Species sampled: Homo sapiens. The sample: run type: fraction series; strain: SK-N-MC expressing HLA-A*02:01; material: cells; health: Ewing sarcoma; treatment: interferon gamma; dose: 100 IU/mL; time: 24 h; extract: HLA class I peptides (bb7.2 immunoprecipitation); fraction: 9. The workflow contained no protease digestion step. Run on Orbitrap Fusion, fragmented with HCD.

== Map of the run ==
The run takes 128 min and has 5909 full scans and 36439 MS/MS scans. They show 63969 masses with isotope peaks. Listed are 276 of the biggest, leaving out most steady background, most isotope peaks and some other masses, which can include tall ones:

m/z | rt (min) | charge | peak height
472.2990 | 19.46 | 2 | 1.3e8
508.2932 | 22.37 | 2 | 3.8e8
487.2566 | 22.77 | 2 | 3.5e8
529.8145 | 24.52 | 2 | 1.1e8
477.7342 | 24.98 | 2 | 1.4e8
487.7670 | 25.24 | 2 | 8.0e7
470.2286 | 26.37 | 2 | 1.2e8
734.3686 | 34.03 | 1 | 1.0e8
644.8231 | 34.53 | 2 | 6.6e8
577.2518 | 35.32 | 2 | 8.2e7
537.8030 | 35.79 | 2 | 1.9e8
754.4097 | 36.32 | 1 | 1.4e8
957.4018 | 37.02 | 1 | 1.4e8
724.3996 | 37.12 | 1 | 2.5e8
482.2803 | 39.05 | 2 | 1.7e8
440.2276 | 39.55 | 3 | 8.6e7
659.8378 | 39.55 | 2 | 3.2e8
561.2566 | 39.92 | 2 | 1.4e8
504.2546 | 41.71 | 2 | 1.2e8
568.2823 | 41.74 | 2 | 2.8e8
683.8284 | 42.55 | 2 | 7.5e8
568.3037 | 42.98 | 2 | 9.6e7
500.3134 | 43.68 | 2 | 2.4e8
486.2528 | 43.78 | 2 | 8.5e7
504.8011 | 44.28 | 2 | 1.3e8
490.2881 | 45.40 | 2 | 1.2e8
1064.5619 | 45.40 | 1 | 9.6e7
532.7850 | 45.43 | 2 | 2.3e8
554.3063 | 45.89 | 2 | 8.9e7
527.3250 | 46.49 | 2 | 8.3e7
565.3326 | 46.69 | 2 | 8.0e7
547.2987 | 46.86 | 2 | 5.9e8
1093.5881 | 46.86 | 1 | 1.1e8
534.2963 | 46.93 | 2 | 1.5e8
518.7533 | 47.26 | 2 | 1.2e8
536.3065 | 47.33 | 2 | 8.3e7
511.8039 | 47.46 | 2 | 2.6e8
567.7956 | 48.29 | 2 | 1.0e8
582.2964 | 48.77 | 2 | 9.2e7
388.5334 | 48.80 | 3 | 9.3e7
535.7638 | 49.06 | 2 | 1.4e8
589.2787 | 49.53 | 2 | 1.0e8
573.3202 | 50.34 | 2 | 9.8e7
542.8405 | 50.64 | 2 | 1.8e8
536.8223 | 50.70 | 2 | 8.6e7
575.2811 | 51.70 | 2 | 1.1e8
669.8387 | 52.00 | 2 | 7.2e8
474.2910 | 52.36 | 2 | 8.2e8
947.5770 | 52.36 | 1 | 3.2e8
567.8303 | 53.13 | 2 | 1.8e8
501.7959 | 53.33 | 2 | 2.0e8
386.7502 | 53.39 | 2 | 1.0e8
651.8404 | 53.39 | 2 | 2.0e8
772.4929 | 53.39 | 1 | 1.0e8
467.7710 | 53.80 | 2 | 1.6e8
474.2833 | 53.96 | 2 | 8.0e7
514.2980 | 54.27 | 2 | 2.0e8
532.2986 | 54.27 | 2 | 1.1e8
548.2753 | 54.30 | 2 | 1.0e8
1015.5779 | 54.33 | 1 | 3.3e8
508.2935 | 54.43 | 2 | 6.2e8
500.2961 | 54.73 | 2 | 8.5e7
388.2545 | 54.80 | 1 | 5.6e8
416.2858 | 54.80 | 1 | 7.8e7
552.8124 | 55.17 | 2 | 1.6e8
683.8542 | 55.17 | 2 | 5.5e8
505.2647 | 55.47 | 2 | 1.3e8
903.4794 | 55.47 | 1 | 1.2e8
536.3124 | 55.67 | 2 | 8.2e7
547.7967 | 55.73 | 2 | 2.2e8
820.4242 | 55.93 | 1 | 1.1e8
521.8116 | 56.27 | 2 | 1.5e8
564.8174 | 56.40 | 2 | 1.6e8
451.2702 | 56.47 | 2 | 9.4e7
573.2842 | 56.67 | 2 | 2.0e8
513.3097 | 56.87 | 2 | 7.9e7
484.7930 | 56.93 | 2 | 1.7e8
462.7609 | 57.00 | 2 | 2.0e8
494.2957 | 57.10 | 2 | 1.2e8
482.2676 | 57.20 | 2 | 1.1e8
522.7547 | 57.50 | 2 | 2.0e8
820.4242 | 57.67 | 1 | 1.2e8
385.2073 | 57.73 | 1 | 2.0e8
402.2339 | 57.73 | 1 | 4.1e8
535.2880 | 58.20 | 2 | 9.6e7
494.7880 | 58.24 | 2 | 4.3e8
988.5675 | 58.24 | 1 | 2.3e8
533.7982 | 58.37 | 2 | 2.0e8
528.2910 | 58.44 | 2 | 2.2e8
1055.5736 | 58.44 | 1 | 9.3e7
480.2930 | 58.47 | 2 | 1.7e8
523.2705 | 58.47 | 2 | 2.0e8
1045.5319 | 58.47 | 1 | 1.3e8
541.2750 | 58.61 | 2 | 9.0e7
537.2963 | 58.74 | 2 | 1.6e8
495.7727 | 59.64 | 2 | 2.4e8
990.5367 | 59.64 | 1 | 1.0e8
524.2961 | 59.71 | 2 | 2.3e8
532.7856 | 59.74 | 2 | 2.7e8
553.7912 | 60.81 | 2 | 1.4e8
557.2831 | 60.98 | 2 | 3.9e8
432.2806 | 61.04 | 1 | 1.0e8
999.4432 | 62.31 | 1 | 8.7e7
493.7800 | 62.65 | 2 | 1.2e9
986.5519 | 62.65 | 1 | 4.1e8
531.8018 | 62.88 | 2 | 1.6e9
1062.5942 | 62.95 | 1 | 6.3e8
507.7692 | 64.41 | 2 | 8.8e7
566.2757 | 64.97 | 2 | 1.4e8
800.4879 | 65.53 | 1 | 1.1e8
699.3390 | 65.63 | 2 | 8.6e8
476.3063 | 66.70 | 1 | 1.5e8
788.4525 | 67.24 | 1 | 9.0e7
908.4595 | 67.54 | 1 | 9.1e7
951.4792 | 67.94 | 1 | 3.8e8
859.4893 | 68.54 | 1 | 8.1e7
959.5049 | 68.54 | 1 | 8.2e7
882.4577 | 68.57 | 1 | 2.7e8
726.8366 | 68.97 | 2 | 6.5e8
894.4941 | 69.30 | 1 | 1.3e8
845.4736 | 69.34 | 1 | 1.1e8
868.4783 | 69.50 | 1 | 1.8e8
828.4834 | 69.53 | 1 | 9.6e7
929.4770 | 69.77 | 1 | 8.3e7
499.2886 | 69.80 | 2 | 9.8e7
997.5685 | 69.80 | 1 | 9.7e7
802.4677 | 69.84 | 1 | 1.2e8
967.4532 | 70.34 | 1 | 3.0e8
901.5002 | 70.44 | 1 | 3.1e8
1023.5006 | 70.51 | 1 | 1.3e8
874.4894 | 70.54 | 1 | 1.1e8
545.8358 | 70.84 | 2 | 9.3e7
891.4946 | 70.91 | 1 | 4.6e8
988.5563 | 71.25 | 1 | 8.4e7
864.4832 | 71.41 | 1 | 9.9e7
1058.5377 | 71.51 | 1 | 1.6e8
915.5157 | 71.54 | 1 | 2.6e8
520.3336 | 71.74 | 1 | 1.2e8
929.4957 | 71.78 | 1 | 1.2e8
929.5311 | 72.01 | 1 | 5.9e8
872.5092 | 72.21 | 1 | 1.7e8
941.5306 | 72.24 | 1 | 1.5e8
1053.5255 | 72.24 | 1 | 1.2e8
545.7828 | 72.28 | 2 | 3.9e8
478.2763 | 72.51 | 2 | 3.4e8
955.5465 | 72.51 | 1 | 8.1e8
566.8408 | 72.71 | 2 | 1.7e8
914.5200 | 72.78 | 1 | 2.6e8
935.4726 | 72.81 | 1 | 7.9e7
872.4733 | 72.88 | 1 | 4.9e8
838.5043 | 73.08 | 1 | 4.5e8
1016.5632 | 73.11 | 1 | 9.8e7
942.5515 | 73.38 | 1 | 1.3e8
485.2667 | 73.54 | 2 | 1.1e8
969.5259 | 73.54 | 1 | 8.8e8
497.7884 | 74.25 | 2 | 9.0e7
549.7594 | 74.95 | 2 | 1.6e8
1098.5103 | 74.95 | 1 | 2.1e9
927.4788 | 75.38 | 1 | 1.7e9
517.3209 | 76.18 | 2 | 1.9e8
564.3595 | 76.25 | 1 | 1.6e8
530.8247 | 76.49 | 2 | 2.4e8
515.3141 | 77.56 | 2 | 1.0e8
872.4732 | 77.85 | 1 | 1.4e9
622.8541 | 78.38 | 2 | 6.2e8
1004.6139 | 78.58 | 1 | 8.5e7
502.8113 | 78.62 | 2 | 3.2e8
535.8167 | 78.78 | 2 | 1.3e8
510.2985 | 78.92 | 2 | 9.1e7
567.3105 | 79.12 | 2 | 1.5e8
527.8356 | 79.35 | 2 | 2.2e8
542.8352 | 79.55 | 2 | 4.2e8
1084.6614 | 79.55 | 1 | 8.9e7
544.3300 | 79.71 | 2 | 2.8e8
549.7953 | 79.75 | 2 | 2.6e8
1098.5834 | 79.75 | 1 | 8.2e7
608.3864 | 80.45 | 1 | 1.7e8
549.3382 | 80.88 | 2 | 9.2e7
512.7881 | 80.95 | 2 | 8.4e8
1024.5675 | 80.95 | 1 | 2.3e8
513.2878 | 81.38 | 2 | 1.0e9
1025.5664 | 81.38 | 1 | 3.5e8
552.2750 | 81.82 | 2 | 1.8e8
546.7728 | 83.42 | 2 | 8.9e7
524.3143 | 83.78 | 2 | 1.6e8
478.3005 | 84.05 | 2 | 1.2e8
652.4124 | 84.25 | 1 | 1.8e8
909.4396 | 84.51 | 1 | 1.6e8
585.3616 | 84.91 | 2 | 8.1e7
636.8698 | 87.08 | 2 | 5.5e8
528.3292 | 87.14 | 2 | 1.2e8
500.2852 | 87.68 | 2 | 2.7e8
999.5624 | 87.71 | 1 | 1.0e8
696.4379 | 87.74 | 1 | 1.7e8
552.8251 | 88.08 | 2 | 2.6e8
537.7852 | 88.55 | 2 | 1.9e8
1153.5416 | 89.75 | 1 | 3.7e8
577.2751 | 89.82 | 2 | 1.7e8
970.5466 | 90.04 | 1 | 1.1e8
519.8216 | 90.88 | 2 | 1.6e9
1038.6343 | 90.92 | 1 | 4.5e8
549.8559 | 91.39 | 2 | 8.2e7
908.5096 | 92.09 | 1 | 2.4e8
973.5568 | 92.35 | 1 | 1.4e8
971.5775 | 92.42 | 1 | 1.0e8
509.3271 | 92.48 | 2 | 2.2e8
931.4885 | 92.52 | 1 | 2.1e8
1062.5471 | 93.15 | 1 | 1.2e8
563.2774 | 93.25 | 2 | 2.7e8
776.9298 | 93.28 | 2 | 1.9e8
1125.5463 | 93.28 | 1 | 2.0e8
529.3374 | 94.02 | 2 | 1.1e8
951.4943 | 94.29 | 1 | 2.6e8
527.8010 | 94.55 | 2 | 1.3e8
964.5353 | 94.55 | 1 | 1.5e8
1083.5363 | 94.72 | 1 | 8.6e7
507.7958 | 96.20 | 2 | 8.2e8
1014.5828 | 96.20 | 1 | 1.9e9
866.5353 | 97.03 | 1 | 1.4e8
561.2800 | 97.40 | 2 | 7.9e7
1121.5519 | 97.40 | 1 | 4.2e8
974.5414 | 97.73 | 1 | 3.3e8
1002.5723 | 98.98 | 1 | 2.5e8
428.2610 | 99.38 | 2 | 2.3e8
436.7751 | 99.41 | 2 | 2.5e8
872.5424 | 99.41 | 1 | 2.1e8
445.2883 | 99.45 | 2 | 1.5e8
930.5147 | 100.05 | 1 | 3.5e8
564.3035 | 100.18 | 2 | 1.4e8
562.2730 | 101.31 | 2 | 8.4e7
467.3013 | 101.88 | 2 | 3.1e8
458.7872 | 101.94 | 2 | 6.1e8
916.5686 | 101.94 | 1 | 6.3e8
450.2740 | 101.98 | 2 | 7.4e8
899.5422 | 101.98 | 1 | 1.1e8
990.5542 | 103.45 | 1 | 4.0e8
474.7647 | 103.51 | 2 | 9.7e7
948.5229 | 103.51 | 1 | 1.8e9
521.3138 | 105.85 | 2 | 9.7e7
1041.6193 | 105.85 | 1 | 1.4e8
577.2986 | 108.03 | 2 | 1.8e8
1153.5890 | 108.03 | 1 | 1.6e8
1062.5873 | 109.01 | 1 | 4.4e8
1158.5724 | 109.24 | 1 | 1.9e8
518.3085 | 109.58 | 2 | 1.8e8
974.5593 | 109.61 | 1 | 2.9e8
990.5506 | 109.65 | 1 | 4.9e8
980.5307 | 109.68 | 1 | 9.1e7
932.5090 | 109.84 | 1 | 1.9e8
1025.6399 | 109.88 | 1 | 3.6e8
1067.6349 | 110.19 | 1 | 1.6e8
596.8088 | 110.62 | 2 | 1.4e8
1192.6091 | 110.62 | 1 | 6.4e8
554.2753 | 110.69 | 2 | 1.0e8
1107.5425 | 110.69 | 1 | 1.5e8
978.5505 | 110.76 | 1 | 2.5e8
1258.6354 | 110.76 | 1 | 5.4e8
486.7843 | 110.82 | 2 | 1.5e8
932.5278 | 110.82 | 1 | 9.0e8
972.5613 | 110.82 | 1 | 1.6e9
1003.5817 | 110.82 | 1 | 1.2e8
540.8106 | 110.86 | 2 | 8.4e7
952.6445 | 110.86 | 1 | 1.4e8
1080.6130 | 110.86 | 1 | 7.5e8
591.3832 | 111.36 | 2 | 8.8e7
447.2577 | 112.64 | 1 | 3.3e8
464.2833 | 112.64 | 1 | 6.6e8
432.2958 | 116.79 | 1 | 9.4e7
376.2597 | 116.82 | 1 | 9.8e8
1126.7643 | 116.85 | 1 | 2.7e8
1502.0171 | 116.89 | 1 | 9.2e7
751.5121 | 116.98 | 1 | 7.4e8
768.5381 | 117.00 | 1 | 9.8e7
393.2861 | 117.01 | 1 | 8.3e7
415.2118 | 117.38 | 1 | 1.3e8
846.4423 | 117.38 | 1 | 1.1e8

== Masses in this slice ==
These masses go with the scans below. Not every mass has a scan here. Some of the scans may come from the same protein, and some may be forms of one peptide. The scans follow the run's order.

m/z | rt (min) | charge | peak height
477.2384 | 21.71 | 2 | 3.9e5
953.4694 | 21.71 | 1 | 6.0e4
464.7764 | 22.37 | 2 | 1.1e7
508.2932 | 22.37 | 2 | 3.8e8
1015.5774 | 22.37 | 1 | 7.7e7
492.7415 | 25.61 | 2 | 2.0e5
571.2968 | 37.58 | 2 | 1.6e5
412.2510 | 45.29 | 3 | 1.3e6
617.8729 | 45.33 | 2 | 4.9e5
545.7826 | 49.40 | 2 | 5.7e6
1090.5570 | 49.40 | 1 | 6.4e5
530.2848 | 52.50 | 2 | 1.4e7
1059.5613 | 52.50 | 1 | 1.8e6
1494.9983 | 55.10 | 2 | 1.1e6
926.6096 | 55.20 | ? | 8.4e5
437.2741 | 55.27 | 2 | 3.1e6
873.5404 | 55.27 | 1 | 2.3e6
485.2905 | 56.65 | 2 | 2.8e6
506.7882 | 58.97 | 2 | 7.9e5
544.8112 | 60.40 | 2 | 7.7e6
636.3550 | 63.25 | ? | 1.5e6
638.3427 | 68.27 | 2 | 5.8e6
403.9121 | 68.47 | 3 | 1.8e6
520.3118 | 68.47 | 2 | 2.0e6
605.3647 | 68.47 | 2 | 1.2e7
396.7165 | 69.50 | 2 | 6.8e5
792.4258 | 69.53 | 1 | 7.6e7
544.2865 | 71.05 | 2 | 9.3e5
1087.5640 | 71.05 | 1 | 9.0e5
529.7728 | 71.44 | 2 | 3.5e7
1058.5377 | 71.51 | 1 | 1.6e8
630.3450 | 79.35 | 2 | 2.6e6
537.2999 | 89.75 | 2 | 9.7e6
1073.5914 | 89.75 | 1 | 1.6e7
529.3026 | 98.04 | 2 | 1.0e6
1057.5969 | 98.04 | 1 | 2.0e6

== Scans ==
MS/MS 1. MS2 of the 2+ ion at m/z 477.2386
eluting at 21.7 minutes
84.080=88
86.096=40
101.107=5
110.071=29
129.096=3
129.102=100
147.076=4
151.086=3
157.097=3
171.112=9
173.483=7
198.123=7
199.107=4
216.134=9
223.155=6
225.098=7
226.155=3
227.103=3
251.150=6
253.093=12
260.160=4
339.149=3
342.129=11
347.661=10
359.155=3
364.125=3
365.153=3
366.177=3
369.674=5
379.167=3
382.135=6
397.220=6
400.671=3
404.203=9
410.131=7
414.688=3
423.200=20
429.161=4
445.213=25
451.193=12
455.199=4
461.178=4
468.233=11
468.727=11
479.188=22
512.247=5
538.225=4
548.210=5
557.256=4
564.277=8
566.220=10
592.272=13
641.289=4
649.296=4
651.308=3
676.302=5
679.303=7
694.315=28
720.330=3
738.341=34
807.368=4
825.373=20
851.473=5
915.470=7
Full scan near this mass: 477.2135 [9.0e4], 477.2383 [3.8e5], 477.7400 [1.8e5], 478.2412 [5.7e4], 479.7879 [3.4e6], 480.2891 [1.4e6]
Annotated peaks: 147.076 y2, 260.160 y3, 397.220 y4, 512.247 y5, 641.289 y6, 738.341 y7, 369.674 y7^2, 825.373 y8, 216.134 b2, 557.256 b5, 694.315 b6, 347.661 b6^2, 404.203 b7^2, 720.330 y7-H2O, 807.368 y8-H2O, 198.123 b2-H2O, 199.107 b2-NH3, 676.302 b6-H2O, 339.149 b6-NH3^2, 101.107 a1, 468.233 parent-H2O^2, 468.727 parent-NH3^2, 342.129 int PED, 364.125 int EDH-H2O, 366.177 int DHI, 382.135 int EDH, 423.200 int DHIG, 429.161 int SPED, 479.188 int PEDH, 592.272 int PEDHI, 649.296 int PEDHIG, 84.080 Imm-K-NH3, 86.096 Imm-L/I, 110.071 Imm-H
Peptide: KSPEDHIGA
Estimated confidence: 0.99

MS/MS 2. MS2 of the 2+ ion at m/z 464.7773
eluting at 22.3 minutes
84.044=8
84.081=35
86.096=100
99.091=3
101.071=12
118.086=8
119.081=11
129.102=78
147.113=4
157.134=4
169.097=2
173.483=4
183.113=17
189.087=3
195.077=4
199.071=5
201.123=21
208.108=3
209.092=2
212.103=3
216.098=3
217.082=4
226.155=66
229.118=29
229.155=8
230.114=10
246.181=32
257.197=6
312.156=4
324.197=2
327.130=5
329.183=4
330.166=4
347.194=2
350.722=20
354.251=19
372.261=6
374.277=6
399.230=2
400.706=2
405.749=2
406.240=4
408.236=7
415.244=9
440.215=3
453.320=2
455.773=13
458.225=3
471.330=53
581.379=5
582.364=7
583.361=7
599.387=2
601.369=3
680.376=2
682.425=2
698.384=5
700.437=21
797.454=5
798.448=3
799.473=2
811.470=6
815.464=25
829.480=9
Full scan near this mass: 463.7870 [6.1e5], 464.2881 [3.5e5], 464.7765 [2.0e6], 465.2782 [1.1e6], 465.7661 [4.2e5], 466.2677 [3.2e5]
Annotated peaks: 118.086 y1, 246.181 y2, 374.277 y3, 471.330 y4, 599.387 y5, 700.437 y6, 350.722 y6^2, 815.464 y7, 408.236 y7^2, 229.118 b2, 330.166 b3, 458.225 b4, 811.470 b7, 406.240 b7^2, 229.155 y2-NH3, 453.320 y4-H2O, 582.364 y5-NH3, 682.425 y6-H2O, 797.454 y7-H2O, 399.230 y7-H2O^2, 312.156 b3-H2O, 440.215 b4-H2O, 201.123 a2, 455.773 parent-H2O^2, 189.087 int DT-CO, 199.071 int DT-H2O, 212.103 int TQ-H2O, 217.082 int DT, 226.155 int PK, 230.114 int TQ, 257.197 int KK, 354.251 int PKK, 84.044 Imm-Q-NH3, 84.081 Imm-K-NH3, 86.096 Imm-L/I, 101.071 Imm-Q
Peptide: LDTQPKKV
Estimated confidence: 0.99

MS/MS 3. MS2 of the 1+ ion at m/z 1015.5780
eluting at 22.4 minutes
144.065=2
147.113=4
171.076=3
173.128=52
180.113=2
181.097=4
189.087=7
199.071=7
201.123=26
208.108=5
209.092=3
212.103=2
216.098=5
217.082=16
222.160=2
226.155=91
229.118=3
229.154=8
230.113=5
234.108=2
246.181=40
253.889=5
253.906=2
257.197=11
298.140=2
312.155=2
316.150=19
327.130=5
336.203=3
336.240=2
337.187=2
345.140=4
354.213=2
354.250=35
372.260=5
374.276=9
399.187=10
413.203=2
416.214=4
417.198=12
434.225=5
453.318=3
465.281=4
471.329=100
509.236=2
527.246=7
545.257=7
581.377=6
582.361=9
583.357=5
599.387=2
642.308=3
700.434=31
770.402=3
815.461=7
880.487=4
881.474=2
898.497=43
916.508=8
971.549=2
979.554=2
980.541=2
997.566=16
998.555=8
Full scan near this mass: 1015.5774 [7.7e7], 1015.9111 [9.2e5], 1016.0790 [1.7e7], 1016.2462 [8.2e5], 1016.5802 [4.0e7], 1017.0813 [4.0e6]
Against scan 2, this peptide measures about 87.03 Da heavier. The peaks in common include that scan's y2, y3, y4, y5, y6 and y7. Shifted by that mass: that scan's b2 to 316.150 (b3 here), b3 to 417.198 (b4 here), b4 to 545.257 (b5 here), b7 to 898.497 (b8 here).
Annotated peaks: 246.181 y2, 374.276 y3, 471.329 y4, 599.387 y5, 700.434 y6, 815.461 y7, 201.123 b2, 316.150 b3, 417.198 b4, 545.257 b5, 642.308 b6, 770.402 b7, 898.497 b8, 453.318 y4-H2O, 582.361 y5-NH3, 399.187 b4-H2O, 527.246 b5-H2O, 880.487 b8-H2O, 881.474 b8-NH3, 173.128 a2, 997.566 parent-H2O, 998.555 parent-NH3, 189.087 int DT-CO, 199.071 int DT-H2O, 212.103 int TQ-H2O, 217.082 int DT, 226.155 int PK, 229.118 int LD, 230.113 int TQ, 257.197 int KK, 327.130 int DTQ-H2O, 345.140 int DTQ, 354.213 int QPK, 354.250 int PKK
Peptide: SLDTQPKKV
Estimated confidence: 0.99

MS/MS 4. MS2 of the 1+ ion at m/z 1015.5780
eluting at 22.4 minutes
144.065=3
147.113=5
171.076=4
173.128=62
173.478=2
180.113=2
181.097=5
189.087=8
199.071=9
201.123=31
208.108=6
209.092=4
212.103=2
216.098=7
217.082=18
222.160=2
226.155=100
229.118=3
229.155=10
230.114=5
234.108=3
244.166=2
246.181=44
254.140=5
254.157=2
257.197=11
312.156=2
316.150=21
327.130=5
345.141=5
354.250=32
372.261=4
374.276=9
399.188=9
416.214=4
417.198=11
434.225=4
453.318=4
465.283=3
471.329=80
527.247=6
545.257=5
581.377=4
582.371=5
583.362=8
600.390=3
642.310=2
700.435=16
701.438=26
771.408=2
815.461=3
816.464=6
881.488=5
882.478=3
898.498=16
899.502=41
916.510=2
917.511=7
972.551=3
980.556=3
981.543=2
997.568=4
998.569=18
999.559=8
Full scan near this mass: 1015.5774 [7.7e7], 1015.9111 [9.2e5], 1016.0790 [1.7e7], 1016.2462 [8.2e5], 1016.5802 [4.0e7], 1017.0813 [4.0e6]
The same precursor as scan 3 and at about the same time. Recurring here: scan 3's b5, b6, b8, y2, y3, y4, y6 and y7.
Annotated peaks: 246.181 y2, 374.276 y3, 471.329 y4, 700.435 y6, 815.461 y7, 201.123 b2, 316.150 b3, 417.198 b4, 545.257 b5, 642.310 b6, 898.498 b8, 453.318 y4-H2O, 399.188 b4-H2O, 527.247 b5-H2O, 173.128 a2, 997.568 parent-H2O, 189.087 int DT-CO, 199.071 int DT-H2O, 212.103 int TQ-H2O, 217.082 int DT, 226.155 int PK, 229.118 int LD, 230.114 int TQ, 257.197 int KK, 327.130 int DTQ-H2O, 345.141 int DTQ, 354.250 int PKK
Peptide: SLDTQPKKV
Estimated confidence: 0.99

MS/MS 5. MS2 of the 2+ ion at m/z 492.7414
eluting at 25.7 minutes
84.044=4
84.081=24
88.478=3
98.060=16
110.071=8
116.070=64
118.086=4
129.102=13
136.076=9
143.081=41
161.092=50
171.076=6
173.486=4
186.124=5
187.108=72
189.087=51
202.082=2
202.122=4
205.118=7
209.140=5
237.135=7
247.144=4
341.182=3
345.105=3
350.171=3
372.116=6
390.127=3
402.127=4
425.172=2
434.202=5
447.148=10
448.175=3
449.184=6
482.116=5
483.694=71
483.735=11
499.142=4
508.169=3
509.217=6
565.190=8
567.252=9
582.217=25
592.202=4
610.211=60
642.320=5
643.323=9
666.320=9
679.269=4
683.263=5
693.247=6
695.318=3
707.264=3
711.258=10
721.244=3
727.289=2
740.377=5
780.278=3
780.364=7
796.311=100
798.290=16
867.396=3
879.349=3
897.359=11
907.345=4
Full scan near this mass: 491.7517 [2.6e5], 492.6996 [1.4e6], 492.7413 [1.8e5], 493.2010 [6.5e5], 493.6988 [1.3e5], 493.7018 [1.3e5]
Annotated peaks: 118.086 y1, 205.118 y2, 237.135 b2, 567.252 b5, 666.320 b6, 780.364 b7, 867.396 b8, 434.202 b8^2, 187.108 y2-H2O, 209.140 a2, 483.735 parent-H2O^2, 84.044 Imm-E-H2O, 110.071 Imm-H
Peptide: HVNSEVNSV
Estimated confidence: 0.60
Could also be: anything else, 0.40

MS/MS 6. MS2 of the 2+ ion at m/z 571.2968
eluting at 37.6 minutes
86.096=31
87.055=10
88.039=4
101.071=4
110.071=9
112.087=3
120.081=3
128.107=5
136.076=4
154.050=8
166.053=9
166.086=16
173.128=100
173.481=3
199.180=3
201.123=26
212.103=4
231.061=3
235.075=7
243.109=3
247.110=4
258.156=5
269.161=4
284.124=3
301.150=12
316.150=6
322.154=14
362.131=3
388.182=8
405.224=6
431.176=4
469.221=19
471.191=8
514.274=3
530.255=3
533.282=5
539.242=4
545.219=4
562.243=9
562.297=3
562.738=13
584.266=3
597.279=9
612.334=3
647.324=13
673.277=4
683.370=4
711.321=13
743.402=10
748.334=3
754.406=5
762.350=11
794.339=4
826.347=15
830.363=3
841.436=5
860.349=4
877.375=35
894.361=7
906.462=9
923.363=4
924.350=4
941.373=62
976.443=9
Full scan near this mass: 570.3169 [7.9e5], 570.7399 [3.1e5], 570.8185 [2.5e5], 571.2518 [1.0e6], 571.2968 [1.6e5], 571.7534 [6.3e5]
Annotated peaks: 301.150 y3, 388.182 y4, 530.255 y6, 612.334 b5, 683.370 b6, 754.406 b7, 841.436 b8, 284.124 y3-NH3, 199.180 a2, 86.096 Imm-L/I, 87.055 Imm-N, 101.071 Imm-Q
Peptide: LIQEQAASPNA
Estimated confidence: 0.90
Another precursor seems to contribute: SLDDNQFRM[Oxidation] [z=2] - 166.053 y1, 201.123 b2, 316.150 b3, 322.154 y2, 431.176 b4, 469.221 y3, 545.219 b5, 597.279 y4, 673.277 b6, 711.321 y5, 826.347 y6, 941.373 y7, 976.443 b8

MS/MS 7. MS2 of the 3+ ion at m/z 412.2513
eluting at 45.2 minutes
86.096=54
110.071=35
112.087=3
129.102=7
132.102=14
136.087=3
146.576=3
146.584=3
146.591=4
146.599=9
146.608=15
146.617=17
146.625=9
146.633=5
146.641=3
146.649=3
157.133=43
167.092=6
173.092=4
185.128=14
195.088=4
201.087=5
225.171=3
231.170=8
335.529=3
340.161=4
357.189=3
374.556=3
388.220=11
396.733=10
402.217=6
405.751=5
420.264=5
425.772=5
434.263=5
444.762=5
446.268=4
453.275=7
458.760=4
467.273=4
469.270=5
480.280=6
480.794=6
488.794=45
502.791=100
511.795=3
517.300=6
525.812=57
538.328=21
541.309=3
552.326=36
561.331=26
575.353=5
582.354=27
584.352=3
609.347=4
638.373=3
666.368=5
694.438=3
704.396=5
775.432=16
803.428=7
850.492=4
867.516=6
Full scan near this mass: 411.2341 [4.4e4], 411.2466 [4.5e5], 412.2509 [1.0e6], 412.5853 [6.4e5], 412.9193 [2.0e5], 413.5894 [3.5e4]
Annotated peaks: 132.102 y1, 231.170 y2, 694.438 y6, 425.772 y7^2, 525.812 y9^2, 582.354 y10^2, 185.128 b2, 541.309 b5, 405.751 b7^2, 867.516 b8, 434.263 b8^2, 502.791 b9^2, 552.326 b10^2, 517.300 y9-NH3^2, 850.492 b8-NH3, 157.133 a2, 167.092 int GH-CO, 173.092 int AE-CO, 195.088 int GH, 201.087 int AE, 357.189 int AER, 86.096 Imm-L/I, 110.071 Imm-H, 112.087 Imm-R-NH3
Peptide: ALAERIRGHVL
Estimated confidence: 0.99

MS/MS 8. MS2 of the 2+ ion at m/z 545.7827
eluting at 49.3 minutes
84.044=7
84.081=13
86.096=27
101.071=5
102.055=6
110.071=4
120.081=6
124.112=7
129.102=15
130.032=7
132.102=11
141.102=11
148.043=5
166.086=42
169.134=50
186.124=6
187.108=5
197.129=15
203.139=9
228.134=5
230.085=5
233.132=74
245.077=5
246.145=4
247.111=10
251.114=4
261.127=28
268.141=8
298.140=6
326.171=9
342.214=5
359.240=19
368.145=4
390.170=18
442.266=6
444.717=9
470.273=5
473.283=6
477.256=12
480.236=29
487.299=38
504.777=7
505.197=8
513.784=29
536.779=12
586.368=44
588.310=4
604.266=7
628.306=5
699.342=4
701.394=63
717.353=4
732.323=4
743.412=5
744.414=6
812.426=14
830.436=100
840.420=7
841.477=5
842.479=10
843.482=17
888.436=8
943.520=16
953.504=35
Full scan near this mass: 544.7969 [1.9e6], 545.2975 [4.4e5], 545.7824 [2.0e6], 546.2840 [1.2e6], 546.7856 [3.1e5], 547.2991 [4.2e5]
Annotated peaks: 132.102 y1, 203.139 y2, 359.240 y3, 487.299 y4, 586.368 y5, 701.394 y6, 830.436 y7, 943.520 y8, 261.127 b2, 390.170 b3, 505.197 b4, 604.266 b5, 732.323 b6, 444.717 b7^2, 480.236 b8^2, 342.214 y3-NH3, 470.273 y4-NH3, 812.426 y7-H2O, 197.129 b2-CH4SO, 326.171 b3-CH4SO, 233.132 a2, 513.784 parent-CH4SO^2, 536.779 parent-H2O^2, 228.134 int VQ, 245.077 int ED, 84.044 Imm-E-H2O, 86.096 Imm-L/I, 101.071 Imm-Q, 102.055 Imm-E
Peptide: M[Oxidation]LEDVQRAL
Estimated confidence: 0.99

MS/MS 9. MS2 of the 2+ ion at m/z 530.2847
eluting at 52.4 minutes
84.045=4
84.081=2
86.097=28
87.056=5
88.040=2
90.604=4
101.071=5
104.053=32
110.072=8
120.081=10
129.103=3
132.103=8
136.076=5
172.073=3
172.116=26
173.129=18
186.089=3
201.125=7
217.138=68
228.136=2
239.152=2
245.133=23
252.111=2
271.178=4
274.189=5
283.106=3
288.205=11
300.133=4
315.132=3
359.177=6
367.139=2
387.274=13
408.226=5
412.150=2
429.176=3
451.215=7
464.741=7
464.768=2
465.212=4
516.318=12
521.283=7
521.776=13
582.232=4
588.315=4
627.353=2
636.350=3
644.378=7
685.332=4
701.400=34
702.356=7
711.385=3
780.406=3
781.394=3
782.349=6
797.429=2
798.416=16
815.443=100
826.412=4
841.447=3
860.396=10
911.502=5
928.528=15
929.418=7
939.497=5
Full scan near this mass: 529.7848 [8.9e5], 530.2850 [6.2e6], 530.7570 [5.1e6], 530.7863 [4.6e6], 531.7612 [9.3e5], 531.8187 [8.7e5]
Annotated peaks: 132.103 y1, 288.205 y2, 387.274 y3, 516.318 y4, 644.378 y5, 701.400 y6, 815.443 y7, 408.226 y7^2, 928.528 y8, 464.768 y8^2, 245.133 b2, 359.177 b3, 464.741 b8^2, 271.178 y2-NH3, 627.353 y5-NH3, 797.429 y7-H2O, 798.416 y7-NH3, 911.502 y8-NH3, 217.138 a2, 521.283 parent-H2O^2, 521.776 parent-NH3^2, 172.073 int NG, 186.089 int GQ, 228.136 int LN, 300.133 int NGQ, 315.132 int GQE, 429.176 int NGQE, 84.045 Imm-E-H2O, 86.097 Imm-L/I, 87.056 Imm-N, 101.071 Imm-Q, 104.053 Imm-M
Peptide: MLNGQEVRL
Estimated confidence: 0.99

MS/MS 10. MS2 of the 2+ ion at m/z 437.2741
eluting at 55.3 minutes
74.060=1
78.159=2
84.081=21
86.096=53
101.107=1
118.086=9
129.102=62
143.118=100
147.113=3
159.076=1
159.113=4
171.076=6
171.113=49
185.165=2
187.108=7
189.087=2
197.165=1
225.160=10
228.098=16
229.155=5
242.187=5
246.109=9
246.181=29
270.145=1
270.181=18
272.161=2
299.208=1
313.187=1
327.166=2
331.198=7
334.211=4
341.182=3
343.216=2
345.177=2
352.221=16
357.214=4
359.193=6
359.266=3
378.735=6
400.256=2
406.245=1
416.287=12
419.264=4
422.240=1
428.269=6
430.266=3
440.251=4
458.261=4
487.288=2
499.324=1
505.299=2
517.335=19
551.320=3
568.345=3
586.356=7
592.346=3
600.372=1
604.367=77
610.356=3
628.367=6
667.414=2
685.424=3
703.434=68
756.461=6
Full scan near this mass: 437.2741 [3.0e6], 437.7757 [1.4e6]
Annotated peaks: 118.086 y1, 246.181 y2, 359.266 y3, 416.287 y4, 517.335 y5, 604.367 y6, 703.434 y7, 352.221 y7^2, 171.113 b2, 270.181 b3, 357.214 b4, 458.261 b5, 628.367 b7, 756.461 b8, 378.735 b8^2, 229.155 y2-NH3, 499.324 y5-H2O, 586.356 y6-H2O, 685.424 y7-H2O, 343.216 y7-H2O^2, 440.251 b5-H2O, 610.356 b7-H2O, 143.118 a2, 242.187 a3, 430.266 a5, 600.372 a7, 428.269 parent-H2O^2, 159.076 int TG, 159.113 int VS-CO, 171.076 int ST-H2O, 187.108 int VS, 189.087 int ST, 228.098 int STG-H2O, 246.109 int STG, 272.161 int TGL, 299.208 int GLK, 345.177 int VSTG, 359.193 int STGL, 400.256 int TGLK, 74.060 Imm-T, 84.081 Imm-K-NH3, 86.096 Imm-L/I, 101.107 Imm-K
Peptide: GLVSTGLKV
Estimated confidence: 0.99

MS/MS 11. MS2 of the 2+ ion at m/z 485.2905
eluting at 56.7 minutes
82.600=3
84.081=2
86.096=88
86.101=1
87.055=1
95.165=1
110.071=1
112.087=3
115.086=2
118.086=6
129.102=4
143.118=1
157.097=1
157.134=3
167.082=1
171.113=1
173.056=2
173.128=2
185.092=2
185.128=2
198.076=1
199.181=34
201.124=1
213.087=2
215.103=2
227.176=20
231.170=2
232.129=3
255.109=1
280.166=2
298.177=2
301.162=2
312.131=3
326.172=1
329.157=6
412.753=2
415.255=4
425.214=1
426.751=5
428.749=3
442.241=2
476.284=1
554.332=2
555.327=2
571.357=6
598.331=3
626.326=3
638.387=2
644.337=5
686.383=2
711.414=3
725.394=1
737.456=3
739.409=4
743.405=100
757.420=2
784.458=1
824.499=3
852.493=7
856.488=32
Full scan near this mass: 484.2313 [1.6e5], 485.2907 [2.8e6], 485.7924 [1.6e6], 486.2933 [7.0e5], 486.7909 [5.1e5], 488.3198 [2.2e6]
Annotated peaks: 118.086 y1, 231.170 y2, 415.255 y4, 571.357 y5, 686.383 y6, 743.405 y7, 856.488 y8, 428.749 y8^2, 227.176 b2, 555.327 b5, 739.409 b7, 852.493 b8, 426.751 b8^2, 554.332 y5-NH3, 725.394 y7-H2O, 199.181 a2, 711.414 a7, 824.499 a8, 476.284 parent-H2O^2, 143.118 int LG-CO, 157.097 int PS-CO, 167.082 int PS-H2O, 171.113 int LG, 173.056 int GD, 173.128 int SL-CO, 185.092 int PS, 201.124 int SL, 280.166 int PSL-H2O, 298.177 int PSL, 329.157 int GDR, 442.241 int LGDR, 86.096 Imm-L/I, 112.087 Imm-R-NH3
Peptide: ILGDRPSLV
Estimated confidence: 0.99

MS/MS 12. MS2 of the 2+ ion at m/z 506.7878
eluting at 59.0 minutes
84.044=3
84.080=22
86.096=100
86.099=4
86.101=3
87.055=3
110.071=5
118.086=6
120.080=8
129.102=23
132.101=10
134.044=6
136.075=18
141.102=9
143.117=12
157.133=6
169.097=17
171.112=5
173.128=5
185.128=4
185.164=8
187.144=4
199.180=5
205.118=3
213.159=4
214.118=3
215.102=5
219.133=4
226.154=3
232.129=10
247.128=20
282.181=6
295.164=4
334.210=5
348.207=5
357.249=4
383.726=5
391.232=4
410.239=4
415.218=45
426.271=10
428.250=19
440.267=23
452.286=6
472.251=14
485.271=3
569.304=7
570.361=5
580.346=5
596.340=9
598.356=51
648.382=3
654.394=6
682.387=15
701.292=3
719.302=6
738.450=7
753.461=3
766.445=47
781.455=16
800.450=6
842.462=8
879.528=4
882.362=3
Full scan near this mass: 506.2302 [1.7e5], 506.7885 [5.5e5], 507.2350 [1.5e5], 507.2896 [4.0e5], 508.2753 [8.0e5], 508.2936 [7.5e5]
Annotated peaks: 134.044 y1, 247.128 y2, 415.218 y4, 842.462 y8, 171.112 b2, 428.250 b4, 485.271 b5, 598.356 b6, 348.207 b7^2, 766.445 b8, 383.726 b8^2, 879.528 b9, 440.267 b9^2, 282.181 b3-NH3, 410.239 b4-H2O, 580.346 b6-H2O, 143.117 a2, 570.361 a6, 738.450 a8, 141.102 int PA-CO, 157.133 int AL-CO, 169.097 int PA, 185.128 int AL, 84.044 Imm-E-H2O, 84.080 Imm-K-NH3, 86.096 Imm-L/I
Peptide: GLKEGIPALD
Estimated confidence: 0.99

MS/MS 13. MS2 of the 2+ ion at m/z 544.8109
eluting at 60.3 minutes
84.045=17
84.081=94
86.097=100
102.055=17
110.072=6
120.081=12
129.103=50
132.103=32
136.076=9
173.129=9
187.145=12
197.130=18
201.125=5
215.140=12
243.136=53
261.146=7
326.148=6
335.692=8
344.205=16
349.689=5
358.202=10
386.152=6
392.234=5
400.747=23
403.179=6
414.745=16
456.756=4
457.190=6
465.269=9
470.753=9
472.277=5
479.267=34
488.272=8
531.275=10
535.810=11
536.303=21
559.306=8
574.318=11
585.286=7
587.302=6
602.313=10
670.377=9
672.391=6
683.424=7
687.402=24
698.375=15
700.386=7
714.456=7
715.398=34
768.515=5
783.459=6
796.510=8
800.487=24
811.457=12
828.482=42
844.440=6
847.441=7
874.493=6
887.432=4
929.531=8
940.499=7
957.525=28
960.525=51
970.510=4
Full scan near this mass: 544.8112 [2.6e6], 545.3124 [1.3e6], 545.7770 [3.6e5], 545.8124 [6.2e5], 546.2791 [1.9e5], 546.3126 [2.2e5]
Annotated peaks: 132.103 y1, 261.146 y2, 714.456 y6, 960.525 y8, 531.275 b4, 602.313 b5, 715.398 b6, 358.202 b6^2, 828.482 b7, 414.745 b7^2, 957.525 b8, 479.267 b8^2, 243.136 y2-H2O, 585.286 b5-NH3, 698.375 b6-NH3, 349.689 b6-NH3^2, 811.457 b7-NH3, 940.499 b8-NH3, 470.753 b8-NH3^2, 574.318 a5, 687.402 a6, 800.487 a7, 929.531 a8, 535.810 parent-H2O^2, 536.303 parent-NH3^2, 403.179 int MDR, 84.045 Imm-E-H2O, 84.081 Imm-K-NH3, 86.097 Imm-L/I, 102.055 Imm-E
Peptide: KMDRALLEL
Estimated confidence: 0.99

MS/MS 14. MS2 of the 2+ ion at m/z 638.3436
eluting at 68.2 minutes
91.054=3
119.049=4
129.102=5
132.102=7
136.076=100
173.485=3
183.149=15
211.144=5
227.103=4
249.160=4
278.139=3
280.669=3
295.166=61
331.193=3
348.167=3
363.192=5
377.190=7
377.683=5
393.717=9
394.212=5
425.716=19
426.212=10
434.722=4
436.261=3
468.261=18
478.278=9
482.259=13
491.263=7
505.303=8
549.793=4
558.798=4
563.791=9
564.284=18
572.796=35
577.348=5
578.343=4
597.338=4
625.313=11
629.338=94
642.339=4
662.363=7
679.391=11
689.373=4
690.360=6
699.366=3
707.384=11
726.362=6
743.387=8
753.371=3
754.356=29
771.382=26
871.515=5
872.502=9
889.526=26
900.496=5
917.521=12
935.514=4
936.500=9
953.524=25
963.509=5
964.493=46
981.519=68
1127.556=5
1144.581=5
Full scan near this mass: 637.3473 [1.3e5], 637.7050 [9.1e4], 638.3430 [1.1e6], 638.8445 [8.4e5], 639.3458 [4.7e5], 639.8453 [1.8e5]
Annotated peaks: 132.102 y1, 295.166 y2, 505.303 y4, 642.339 b5, 771.382 b6, 434.722 b7^2, 981.519 b8, 491.263 b8^2, 1144.581 b9, 572.796 b9^2, 478.278 b4-NH3, 578.343 b5-CH4SO, 625.313 b5-NH3, 707.384 b6-CH4SO, 753.371 b6-H2O, 754.356 b6-NH3, 377.190 b6-H2O^2, 377.683 b6-NH3^2, 425.716 b7-H2O^2, 426.212 b7-NH3^2, 917.521 b8-CH4SO, 963.509 b8-H2O, 964.493 b8-NH3, 482.259 b8-H2O^2, 1127.556 b9-NH3, 563.791 b9-H2O^2, 564.284 b9-NH3^2, 743.387 a6, 953.524 a8, 629.338 parent-H2O^2, 183.149 int PI-CO, 211.144 int PI, 227.103 int EP, 136.076 Imm-Y
Peptide: QPRLM[Oxidation]EPIYL
Estimated confidence: 0.99

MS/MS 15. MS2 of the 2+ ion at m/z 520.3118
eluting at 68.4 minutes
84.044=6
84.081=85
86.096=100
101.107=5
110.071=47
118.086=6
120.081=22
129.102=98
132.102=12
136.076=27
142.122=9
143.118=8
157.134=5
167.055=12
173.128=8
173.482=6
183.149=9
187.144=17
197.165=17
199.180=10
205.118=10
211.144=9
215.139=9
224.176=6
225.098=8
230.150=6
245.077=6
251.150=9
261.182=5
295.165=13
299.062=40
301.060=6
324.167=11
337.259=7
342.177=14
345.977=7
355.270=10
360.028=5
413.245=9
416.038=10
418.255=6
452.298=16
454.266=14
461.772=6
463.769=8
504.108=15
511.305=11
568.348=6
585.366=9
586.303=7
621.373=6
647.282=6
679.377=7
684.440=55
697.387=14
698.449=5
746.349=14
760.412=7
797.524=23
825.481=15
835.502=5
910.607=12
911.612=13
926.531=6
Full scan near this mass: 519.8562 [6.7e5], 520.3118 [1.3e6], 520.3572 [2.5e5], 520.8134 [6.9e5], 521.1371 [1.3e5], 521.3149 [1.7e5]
Annotated peaks: 118.086 y1, 205.118 y2, 342.177 y3, 568.348 y5, 697.387 y6, 825.481 y7, 413.245 y7^2, 926.531 y8, 463.769 y8^2, 215.139 b2, 585.366 b5, 698.449 b6, 835.502 b7, 418.255 b7^2, 461.772 b8^2, 324.167 y3-H2O, 679.377 y6-H2O, 454.266 b4-H2O, 187.144 a2, 511.305 parent-H2O^2, 84.044 Imm-E-H2O, 84.081 Imm-K-NH3, 86.096 Imm-L/I, 101.107 Imm-K, 110.071 Imm-H
Peptide: LTKELLHSV
Estimated confidence: 0.99
Another precursor seems to contribute: KLLPLLRSV [z=2] - 355.270 b3, 684.440 y6, 797.524 y7, 910.607 y8

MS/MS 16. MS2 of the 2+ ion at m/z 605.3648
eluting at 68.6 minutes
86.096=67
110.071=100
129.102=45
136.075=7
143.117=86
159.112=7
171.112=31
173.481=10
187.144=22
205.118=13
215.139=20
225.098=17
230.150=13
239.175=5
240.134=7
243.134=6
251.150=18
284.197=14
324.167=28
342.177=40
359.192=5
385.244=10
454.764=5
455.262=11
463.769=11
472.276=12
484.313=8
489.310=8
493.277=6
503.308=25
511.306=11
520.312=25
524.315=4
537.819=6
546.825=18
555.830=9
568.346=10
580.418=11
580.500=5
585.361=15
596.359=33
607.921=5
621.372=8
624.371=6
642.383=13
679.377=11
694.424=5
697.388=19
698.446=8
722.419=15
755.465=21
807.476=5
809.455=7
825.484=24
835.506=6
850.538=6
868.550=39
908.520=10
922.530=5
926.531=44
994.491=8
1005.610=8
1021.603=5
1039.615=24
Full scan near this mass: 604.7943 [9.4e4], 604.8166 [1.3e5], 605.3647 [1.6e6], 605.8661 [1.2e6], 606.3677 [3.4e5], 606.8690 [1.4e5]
Relative to scan 15, this peptide measures about 170.11 Da heavier. Shared peaks include scan 15's y2, y3, y5, y6, y7, y8 and y8^2. Shifted by that mass, divided by the ion's charge: that scan's b2 to 385.244 (b4 here), b5 to 755.465 (b7 here), b6 to 868.550 (b8 here), b7 to 1005.610 (b9 here), b7^2 to 503.308 (b9^2 here).
Annotated peaks: 205.118 y2, 342.177 y3, 455.262 y4, 568.346 y5, 697.388 y6, 825.484 y7, 926.531 y8, 463.769 y8^2, 1039.615 y9, 520.312 y9^2, 171.112 b2, 284.197 b3, 385.244 b4, 642.383 b6, 755.465 b7, 868.550 b8, 1005.610 b9, 503.308 b9^2, 546.825 b10^2, 324.167 y3-H2O, 679.377 y6-H2O, 807.476 y7-H2O, 908.520 y8-H2O, 454.764 y8-H2O^2, 1021.603 y9-H2O, 511.306 y9-H2O^2, 624.371 b6-H2O, 850.538 b8-H2O, 537.819 b10-H2O^2, 143.117 a2, 596.359 parent-H2O^2, 187.144 int LT-CO, 215.139 int LT, 225.098 int HS, 230.150 int TK, 243.134 int EL, 251.150 int LH, 359.192 int TKE, 472.276 int LTKE, 484.313 int KELL, 493.277 int ELLH, 86.096 Imm-L/I, 110.071 Imm-H
Peptide: GILTKELLHSV
Estimated confidence: 0.99

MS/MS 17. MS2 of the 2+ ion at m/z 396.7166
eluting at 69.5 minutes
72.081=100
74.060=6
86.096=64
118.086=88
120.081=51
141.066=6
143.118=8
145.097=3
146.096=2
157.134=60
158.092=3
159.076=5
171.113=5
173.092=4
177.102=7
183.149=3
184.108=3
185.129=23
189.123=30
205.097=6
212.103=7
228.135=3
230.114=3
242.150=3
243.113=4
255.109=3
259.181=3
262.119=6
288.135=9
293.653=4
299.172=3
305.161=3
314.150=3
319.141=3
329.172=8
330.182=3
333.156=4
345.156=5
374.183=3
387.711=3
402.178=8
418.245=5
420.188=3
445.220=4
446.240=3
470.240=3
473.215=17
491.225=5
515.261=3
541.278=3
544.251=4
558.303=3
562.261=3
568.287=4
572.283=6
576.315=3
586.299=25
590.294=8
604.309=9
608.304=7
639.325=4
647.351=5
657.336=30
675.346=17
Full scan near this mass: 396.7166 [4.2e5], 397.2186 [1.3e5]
Annotated peaks: 118.086 y1, 189.123 y2, 608.304 y7, 185.129 b2, 242.150 b3, 299.172 b4, 446.240 b5, 604.309 b7, 675.346 b8, 171.113 y2-H2O, 590.294 y7-H2O, 586.299 b7-H2O, 657.336 b8-H2O, 157.134 a2, 418.245 a5, 576.315 a7, 647.351 a8, 387.711 parent-H2O^2, 141.066 int GT-H2O, 145.097 int TA-CO, 159.076 int GT, 173.092 int TA, 177.102 int GF-CO, 205.097 int GF, 212.103 int GTA-H2O, 228.135 int LGG, 230.114 int GTA, 262.119 int GGF, 319.141 int GGFG, 72.081 Imm-V, 74.060 Imm-T, 86.096 Imm-L/I, 120.081 Imm-F
Peptide: ALGGFGTAV
Estimated confidence: 0.99

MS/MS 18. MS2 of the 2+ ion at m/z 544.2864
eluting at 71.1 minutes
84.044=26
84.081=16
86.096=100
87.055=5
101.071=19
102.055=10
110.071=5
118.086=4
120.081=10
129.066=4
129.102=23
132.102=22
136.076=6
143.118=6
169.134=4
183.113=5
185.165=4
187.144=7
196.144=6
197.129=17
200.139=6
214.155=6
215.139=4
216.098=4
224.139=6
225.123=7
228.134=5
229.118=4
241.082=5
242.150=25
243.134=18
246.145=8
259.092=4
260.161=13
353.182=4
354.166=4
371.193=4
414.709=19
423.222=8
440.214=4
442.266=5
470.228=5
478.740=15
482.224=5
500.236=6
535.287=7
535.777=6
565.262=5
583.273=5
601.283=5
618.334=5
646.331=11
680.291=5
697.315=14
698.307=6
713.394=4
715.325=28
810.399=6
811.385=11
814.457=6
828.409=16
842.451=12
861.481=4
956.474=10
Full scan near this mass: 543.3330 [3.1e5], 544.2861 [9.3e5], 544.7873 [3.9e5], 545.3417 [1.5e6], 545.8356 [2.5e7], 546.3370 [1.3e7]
Annotated peaks: 132.102 y1, 260.161 y2, 242.150 b2, 371.193 b3, 500.236 b4, 601.283 b5, 715.325 b6, 828.409 b7, 956.474 b8, 243.134 y2-NH3, 224.139 b2-H2O, 225.123 b2-NH3, 353.182 b3-H2O, 354.166 b3-NH3, 482.224 b4-H2O, 583.273 b5-H2O, 697.315 b6-H2O, 810.399 b7-H2O, 811.385 b7-NH3, 101.071 a1, 214.155 a2, 535.777 parent-NH3^2, 200.139 int NL-CO, 216.098 int TN, 228.134 int NL, 241.082 int EE-H2O, 259.092 int EE, 84.044 Imm-E-H2O, 86.096 Imm-L/I, 87.055 Imm-N, 102.055 Imm-E
Peptide: QLEETNLQL
Estimated confidence: 0.99

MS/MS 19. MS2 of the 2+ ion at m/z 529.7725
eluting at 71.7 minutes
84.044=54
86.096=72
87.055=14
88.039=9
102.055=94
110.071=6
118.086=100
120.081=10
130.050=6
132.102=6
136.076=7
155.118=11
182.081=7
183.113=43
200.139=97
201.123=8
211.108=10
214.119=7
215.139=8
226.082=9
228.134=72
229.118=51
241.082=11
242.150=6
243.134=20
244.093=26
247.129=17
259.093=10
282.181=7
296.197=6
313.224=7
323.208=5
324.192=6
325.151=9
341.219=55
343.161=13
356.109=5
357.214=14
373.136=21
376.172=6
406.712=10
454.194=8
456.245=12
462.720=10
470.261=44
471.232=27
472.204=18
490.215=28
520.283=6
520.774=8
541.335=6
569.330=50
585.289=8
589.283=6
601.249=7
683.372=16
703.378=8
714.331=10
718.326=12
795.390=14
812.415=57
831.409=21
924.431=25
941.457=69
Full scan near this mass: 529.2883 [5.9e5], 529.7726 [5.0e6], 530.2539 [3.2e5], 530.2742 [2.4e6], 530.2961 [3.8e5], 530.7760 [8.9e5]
Annotated peaks: 118.086 y1, 247.129 y2, 376.172 y3, 490.215 y4, 589.283 y5, 718.326 y6, 831.409 y7, 228.134 b2, 341.219 b3, 470.261 b4, 569.330 b5, 683.372 b6, 812.415 b7, 941.457 b8, 229.118 y2-H2O, 472.204 y4-H2O, 211.108 b2-NH3, 323.208 b3-H2O, 324.192 b3-NH3, 795.390 b7-NH3, 924.431 b8-NH3, 87.055 a1, 200.139 a2, 313.224 a3, 541.335 a5, 214.119 int VN, 215.139 int IE-CO, 226.082 int NE-H2O, 241.082 int EE-H2O, 243.134 int IE, 244.093 int NE, 259.093 int EE, 325.151 int EVN-H2O, 343.161 int EVN, 373.136 int NEE, 456.245 int IEVN, 84.044 Imm-E-H2O, 86.096 Imm-L/I, 102.055 Imm-E
Peptide: NLIEVNEEV
Estimated confidence: 0.99

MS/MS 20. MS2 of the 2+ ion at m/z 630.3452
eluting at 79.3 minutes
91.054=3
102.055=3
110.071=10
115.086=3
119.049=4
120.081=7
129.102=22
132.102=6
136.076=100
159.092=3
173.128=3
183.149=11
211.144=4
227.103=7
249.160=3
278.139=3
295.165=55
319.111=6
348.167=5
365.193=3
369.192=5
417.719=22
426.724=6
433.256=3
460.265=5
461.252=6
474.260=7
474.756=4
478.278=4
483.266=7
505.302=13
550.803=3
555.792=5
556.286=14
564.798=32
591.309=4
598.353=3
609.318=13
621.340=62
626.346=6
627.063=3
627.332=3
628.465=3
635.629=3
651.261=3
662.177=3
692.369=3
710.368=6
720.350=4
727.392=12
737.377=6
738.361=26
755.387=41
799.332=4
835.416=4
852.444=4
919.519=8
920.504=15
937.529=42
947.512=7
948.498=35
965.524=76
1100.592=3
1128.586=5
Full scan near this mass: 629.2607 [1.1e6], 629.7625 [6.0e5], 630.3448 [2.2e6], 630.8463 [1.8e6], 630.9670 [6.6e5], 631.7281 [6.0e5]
Compared with scan 14, this peptide measures about 16.00 Da lighter. Shared peaks include that scan's y1, y2 and y4. Shifted by that mass, divided by the ion's charge: scan 14's b5 to 626.346, b6 to 755.387, b7^2 to 426.724, b8 to 965.524, b8^2 to 483.266.
Annotated peaks: 132.102 y1, 295.165 y2, 505.302 y4, 626.346 b5, 755.387 b6, 852.444 b7, 426.724 b7^2, 965.524 b8, 483.266 b8^2, 1128.586 b9, 564.798 b9^2, 365.193 b3-NH3, 478.278 b4-NH3, 609.318 b5-NH3, 737.377 b6-H2O, 738.361 b6-NH3, 369.192 b6-H2O^2, 835.416 b7-NH3, 417.719 b7-H2O^2, 947.512 b8-H2O, 948.498 b8-NH3, 474.260 b8-H2O^2, 474.756 b8-NH3^2, 555.792 b9-H2O^2, 556.286 b9-NH3^2, 598.353 a5, 727.392 a6, 937.529 a8, 1100.592 a9, 621.340 parent-H2O^2, 183.149 int PI-CO, 211.144 int PI, 227.103 int EP, 627.332 int PRLME, 102.055 Imm-E, 136.076 Imm-Y
Peptide: QPRLMEPIYL
Estimated confidence: 0.99

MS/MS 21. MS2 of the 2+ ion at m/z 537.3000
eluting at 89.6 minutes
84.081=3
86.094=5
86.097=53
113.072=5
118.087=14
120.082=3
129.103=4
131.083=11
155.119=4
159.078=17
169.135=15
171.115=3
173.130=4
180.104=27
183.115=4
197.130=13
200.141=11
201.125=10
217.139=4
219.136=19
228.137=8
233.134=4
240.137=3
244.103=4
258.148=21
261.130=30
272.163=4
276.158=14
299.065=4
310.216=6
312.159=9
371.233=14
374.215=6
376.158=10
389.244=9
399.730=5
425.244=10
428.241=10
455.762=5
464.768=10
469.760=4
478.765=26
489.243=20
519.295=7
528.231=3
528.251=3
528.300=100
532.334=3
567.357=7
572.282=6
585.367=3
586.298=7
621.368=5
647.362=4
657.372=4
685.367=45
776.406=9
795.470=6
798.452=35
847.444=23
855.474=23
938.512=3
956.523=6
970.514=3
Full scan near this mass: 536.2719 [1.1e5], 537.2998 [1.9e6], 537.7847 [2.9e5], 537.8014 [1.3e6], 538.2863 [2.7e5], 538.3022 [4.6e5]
Annotated peaks: 118.087 y1, 219.136 y2, 276.158 y3, 389.244 y4, 585.367 y6, 261.130 b2, 374.215 b3, 489.243 b4, 586.298 b5, 685.367 b6, 798.452 b7, 855.474 b8, 956.523 b9, 201.125 y2-H2O, 258.148 y3-H2O, 371.233 y4-H2O, 567.357 y6-H2O, 795.470 y8-H2O, 197.130 b2-CH4SO, 310.216 b3-CH4SO, 425.244 b4-CH4SO, 621.368 b6-CH4SO, 938.512 b9-H2O, 233.134 a2, 657.372 a6, 528.300 parent-H2O^2, 131.083 int GT-CO, 159.078 int GT, 171.115 int LG, 272.163 int LGT, 312.159 int DPV, 376.158 int M[Oxidation]ID, 86.097 Imm-L/I
Peptide: IM[Oxidation]IDPVLGTV
Estimated confidence: 0.99
Another precursor seems to contribute: NLAEDIMRL [z=2] - 228.137 b2, 532.334 y4, 647.362 y5, 776.406 y6, 847.444 y7

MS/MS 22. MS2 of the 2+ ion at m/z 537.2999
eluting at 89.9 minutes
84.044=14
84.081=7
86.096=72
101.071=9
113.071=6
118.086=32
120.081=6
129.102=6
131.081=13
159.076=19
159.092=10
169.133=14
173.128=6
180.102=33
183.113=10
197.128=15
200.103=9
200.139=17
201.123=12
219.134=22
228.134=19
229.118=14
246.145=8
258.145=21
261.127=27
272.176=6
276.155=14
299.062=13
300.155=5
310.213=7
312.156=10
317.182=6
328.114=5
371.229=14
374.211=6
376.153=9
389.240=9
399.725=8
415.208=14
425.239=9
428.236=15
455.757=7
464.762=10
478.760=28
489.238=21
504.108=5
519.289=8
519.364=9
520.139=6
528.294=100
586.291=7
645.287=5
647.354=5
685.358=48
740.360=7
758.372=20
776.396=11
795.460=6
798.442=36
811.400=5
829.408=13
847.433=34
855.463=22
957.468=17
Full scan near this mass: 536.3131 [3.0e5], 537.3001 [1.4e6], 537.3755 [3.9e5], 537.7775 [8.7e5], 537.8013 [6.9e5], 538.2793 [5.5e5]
Same precursor as scan 21 and at about the same time. The peaks in common include scan 21's b5, b6, b7, b8, y1, y2, y3 and y4.
Annotated peaks: 118.086 y1, 219.134 y2, 276.155 y3, 389.240 y4, 261.127 b2, 374.211 b3, 489.238 b4, 586.291 b5, 685.358 b6, 798.442 b7, 855.463 b8, 201.123 y2-H2O, 258.145 y3-H2O, 371.229 y4-H2O, 795.460 y8-H2O, 197.128 b2-CH4SO, 310.213 b3-CH4SO, 425.239 b4-CH4SO, 528.294 parent-H2O^2, 131.081 int GT-CO, 159.076 int GT, 229.118 int ID, 312.156 int DPV, 376.153 int M[Oxidation]ID, 86.096 Imm-L/I
Peptide: IM[Oxidation]IDPVLGTV
Estimated confidence: 0.99

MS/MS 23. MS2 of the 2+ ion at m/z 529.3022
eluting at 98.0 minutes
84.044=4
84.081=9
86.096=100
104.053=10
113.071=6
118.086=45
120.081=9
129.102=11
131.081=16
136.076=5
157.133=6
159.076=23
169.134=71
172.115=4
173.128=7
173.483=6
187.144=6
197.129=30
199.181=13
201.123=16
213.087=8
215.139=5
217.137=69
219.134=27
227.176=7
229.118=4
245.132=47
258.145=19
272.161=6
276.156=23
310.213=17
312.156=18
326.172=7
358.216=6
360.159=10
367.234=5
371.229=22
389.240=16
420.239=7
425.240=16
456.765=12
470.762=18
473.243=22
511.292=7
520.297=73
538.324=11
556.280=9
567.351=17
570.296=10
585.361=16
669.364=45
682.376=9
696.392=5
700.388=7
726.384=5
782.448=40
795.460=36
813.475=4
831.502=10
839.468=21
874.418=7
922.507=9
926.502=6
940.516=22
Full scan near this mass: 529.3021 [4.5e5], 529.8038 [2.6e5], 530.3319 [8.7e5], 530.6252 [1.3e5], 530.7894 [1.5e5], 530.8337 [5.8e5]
Compared with scan 22, the neutral mass is about 16.00 Da lighter. The peaks in common include scan 22's y1, y2, y3 and y4. Moved by the same mass: scan 22's b2 to 245.132, b3 to 358.216, b4 to 473.243, b5 to 570.296, b6 to 669.364.
Annotated peaks: 118.086 y1, 219.134 y2, 276.156 y3, 389.240 y4, 585.361 y6, 700.388 y7, 813.475 y8, 245.132 b2, 358.216 b3, 473.243 b4, 570.296 b5, 669.364 b6, 782.448 b7, 839.468 b8, 940.516 b9, 201.123 y2-H2O, 258.145 y3-H2O, 371.229 y4-H2O, 567.351 y6-H2O, 682.376 y7-H2O, 795.460 y8-H2O, 926.502 y9-H2O, 922.507 b9-H2O, 217.137 a2, 520.297 parent-H2O^2, 131.081 int GT-CO, 159.076 int GT, 169.134 int PV-CO, 197.129 int PV, 213.087 int DP, 229.118 int ID, 272.161 int LGT, 310.213 int PVL, 312.156 int DPV, 326.172 int IDP, 360.159 int MID, 367.234 int PVLG, 425.240 int IDPV, 86.096 Imm-L/I, 104.053 Imm-M
Peptide: IMIDPVLGTV
Estimated confidence: 0.99

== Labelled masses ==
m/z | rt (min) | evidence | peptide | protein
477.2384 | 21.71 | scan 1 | KSPEDHIGA | GNL2
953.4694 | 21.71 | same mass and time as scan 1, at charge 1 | KSPEDHIGA | GNL2
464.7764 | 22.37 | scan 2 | LDTQPKKV | TCF3
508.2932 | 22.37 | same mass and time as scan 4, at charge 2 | SLDTQPKKV | TCF3
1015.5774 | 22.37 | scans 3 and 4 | SLDTQPKKV | TCF3
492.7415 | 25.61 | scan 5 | HVNSEVNSV (uncertain) | PUM1, if the peptide is right
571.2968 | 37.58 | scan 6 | LIQEQAASPNA | KIF22
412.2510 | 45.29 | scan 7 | ALAERIRGHVL | PUM1
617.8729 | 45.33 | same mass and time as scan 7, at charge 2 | ALAERIRGHVL | PUM1
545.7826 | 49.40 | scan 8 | M[Oxidation]LEDVQRAL | RBM28
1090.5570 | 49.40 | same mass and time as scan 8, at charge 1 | M[Oxidation]LEDVQRAL | RBM28
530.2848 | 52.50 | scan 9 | MLNGQEVRL | SNTB2
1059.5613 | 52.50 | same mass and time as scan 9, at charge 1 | MLNGQEVRL | SNTB2
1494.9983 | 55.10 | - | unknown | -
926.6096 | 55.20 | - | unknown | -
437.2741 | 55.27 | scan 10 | GLVSTGLKV | EEF2
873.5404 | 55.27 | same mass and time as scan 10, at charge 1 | GLVSTGLKV | EEF2
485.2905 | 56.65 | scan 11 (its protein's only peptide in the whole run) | ILGDRPSLV | PWP1 (rests on one peptide)
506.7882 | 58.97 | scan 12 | GLKEGIPALD | EEF2
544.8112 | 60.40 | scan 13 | KMDRALLEL | EEF2
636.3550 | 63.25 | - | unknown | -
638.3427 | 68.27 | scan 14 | QPRLM[Oxidation]EPIYL | EEF2
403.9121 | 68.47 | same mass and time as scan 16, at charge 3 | GILTKELLHSV | MTMR6
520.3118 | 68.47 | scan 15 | LTKELLHSV | MTMR6
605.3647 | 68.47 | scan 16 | GILTKELLHSV | MTMR6
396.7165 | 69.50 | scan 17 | ALGGFGTAV | PUM1
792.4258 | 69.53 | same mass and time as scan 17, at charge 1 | ALGGFGTAV | PUM1
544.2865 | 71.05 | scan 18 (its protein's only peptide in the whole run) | QLEETNLQL | PIBF1 (rests on one peptide)
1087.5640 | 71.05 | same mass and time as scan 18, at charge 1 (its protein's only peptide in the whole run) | QLEETNLQL | PIBF1 (rests on one peptide)
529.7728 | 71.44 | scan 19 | NLIEVNEEV | CCZ1
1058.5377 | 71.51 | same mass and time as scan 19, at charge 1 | NLIEVNEEV | CCZ1
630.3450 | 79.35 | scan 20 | QPRLMEPIYL | EEF2
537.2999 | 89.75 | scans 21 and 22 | IM[Oxidation]IDPVLGTV | EEF2
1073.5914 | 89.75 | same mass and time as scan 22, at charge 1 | IM[Oxidation]IDPVLGTV | EEF2
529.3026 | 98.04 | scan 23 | IMIDPVLGTV | EEF2
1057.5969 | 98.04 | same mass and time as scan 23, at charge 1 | IMIDPVLGTV | EEF2

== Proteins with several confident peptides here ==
- Scans 2, 3 and 4: 2 peptides of Transcription factor E2-alpha (TCF3, P15923). These scans cover residues 165-173 of its 654 residues.
- Scans 7 and 17: 2 peptides of Pumilio homolog 1 (PUM1, Q14671). These scans cover residues 688-696 and 916-926 of its 1186 residues. Scan 5 may belong here too.
- Scans 10, 12, 13, 14, 20, 21, 22 and 23: 5 peptides of Elongation factor 2 (EEF2, P13639). These scans cover residues 159-167, 203-212, 419-427, 737-746 and 843-852 of its 858 residues.
- Scans 15 and 16: 2 peptides of Phosphatidylinositol-3,5-bisphosphate 3-phosphatase MTMR6 (MTMR6, Q9Y217). These scans cover residues 547-557 of its 621 residues.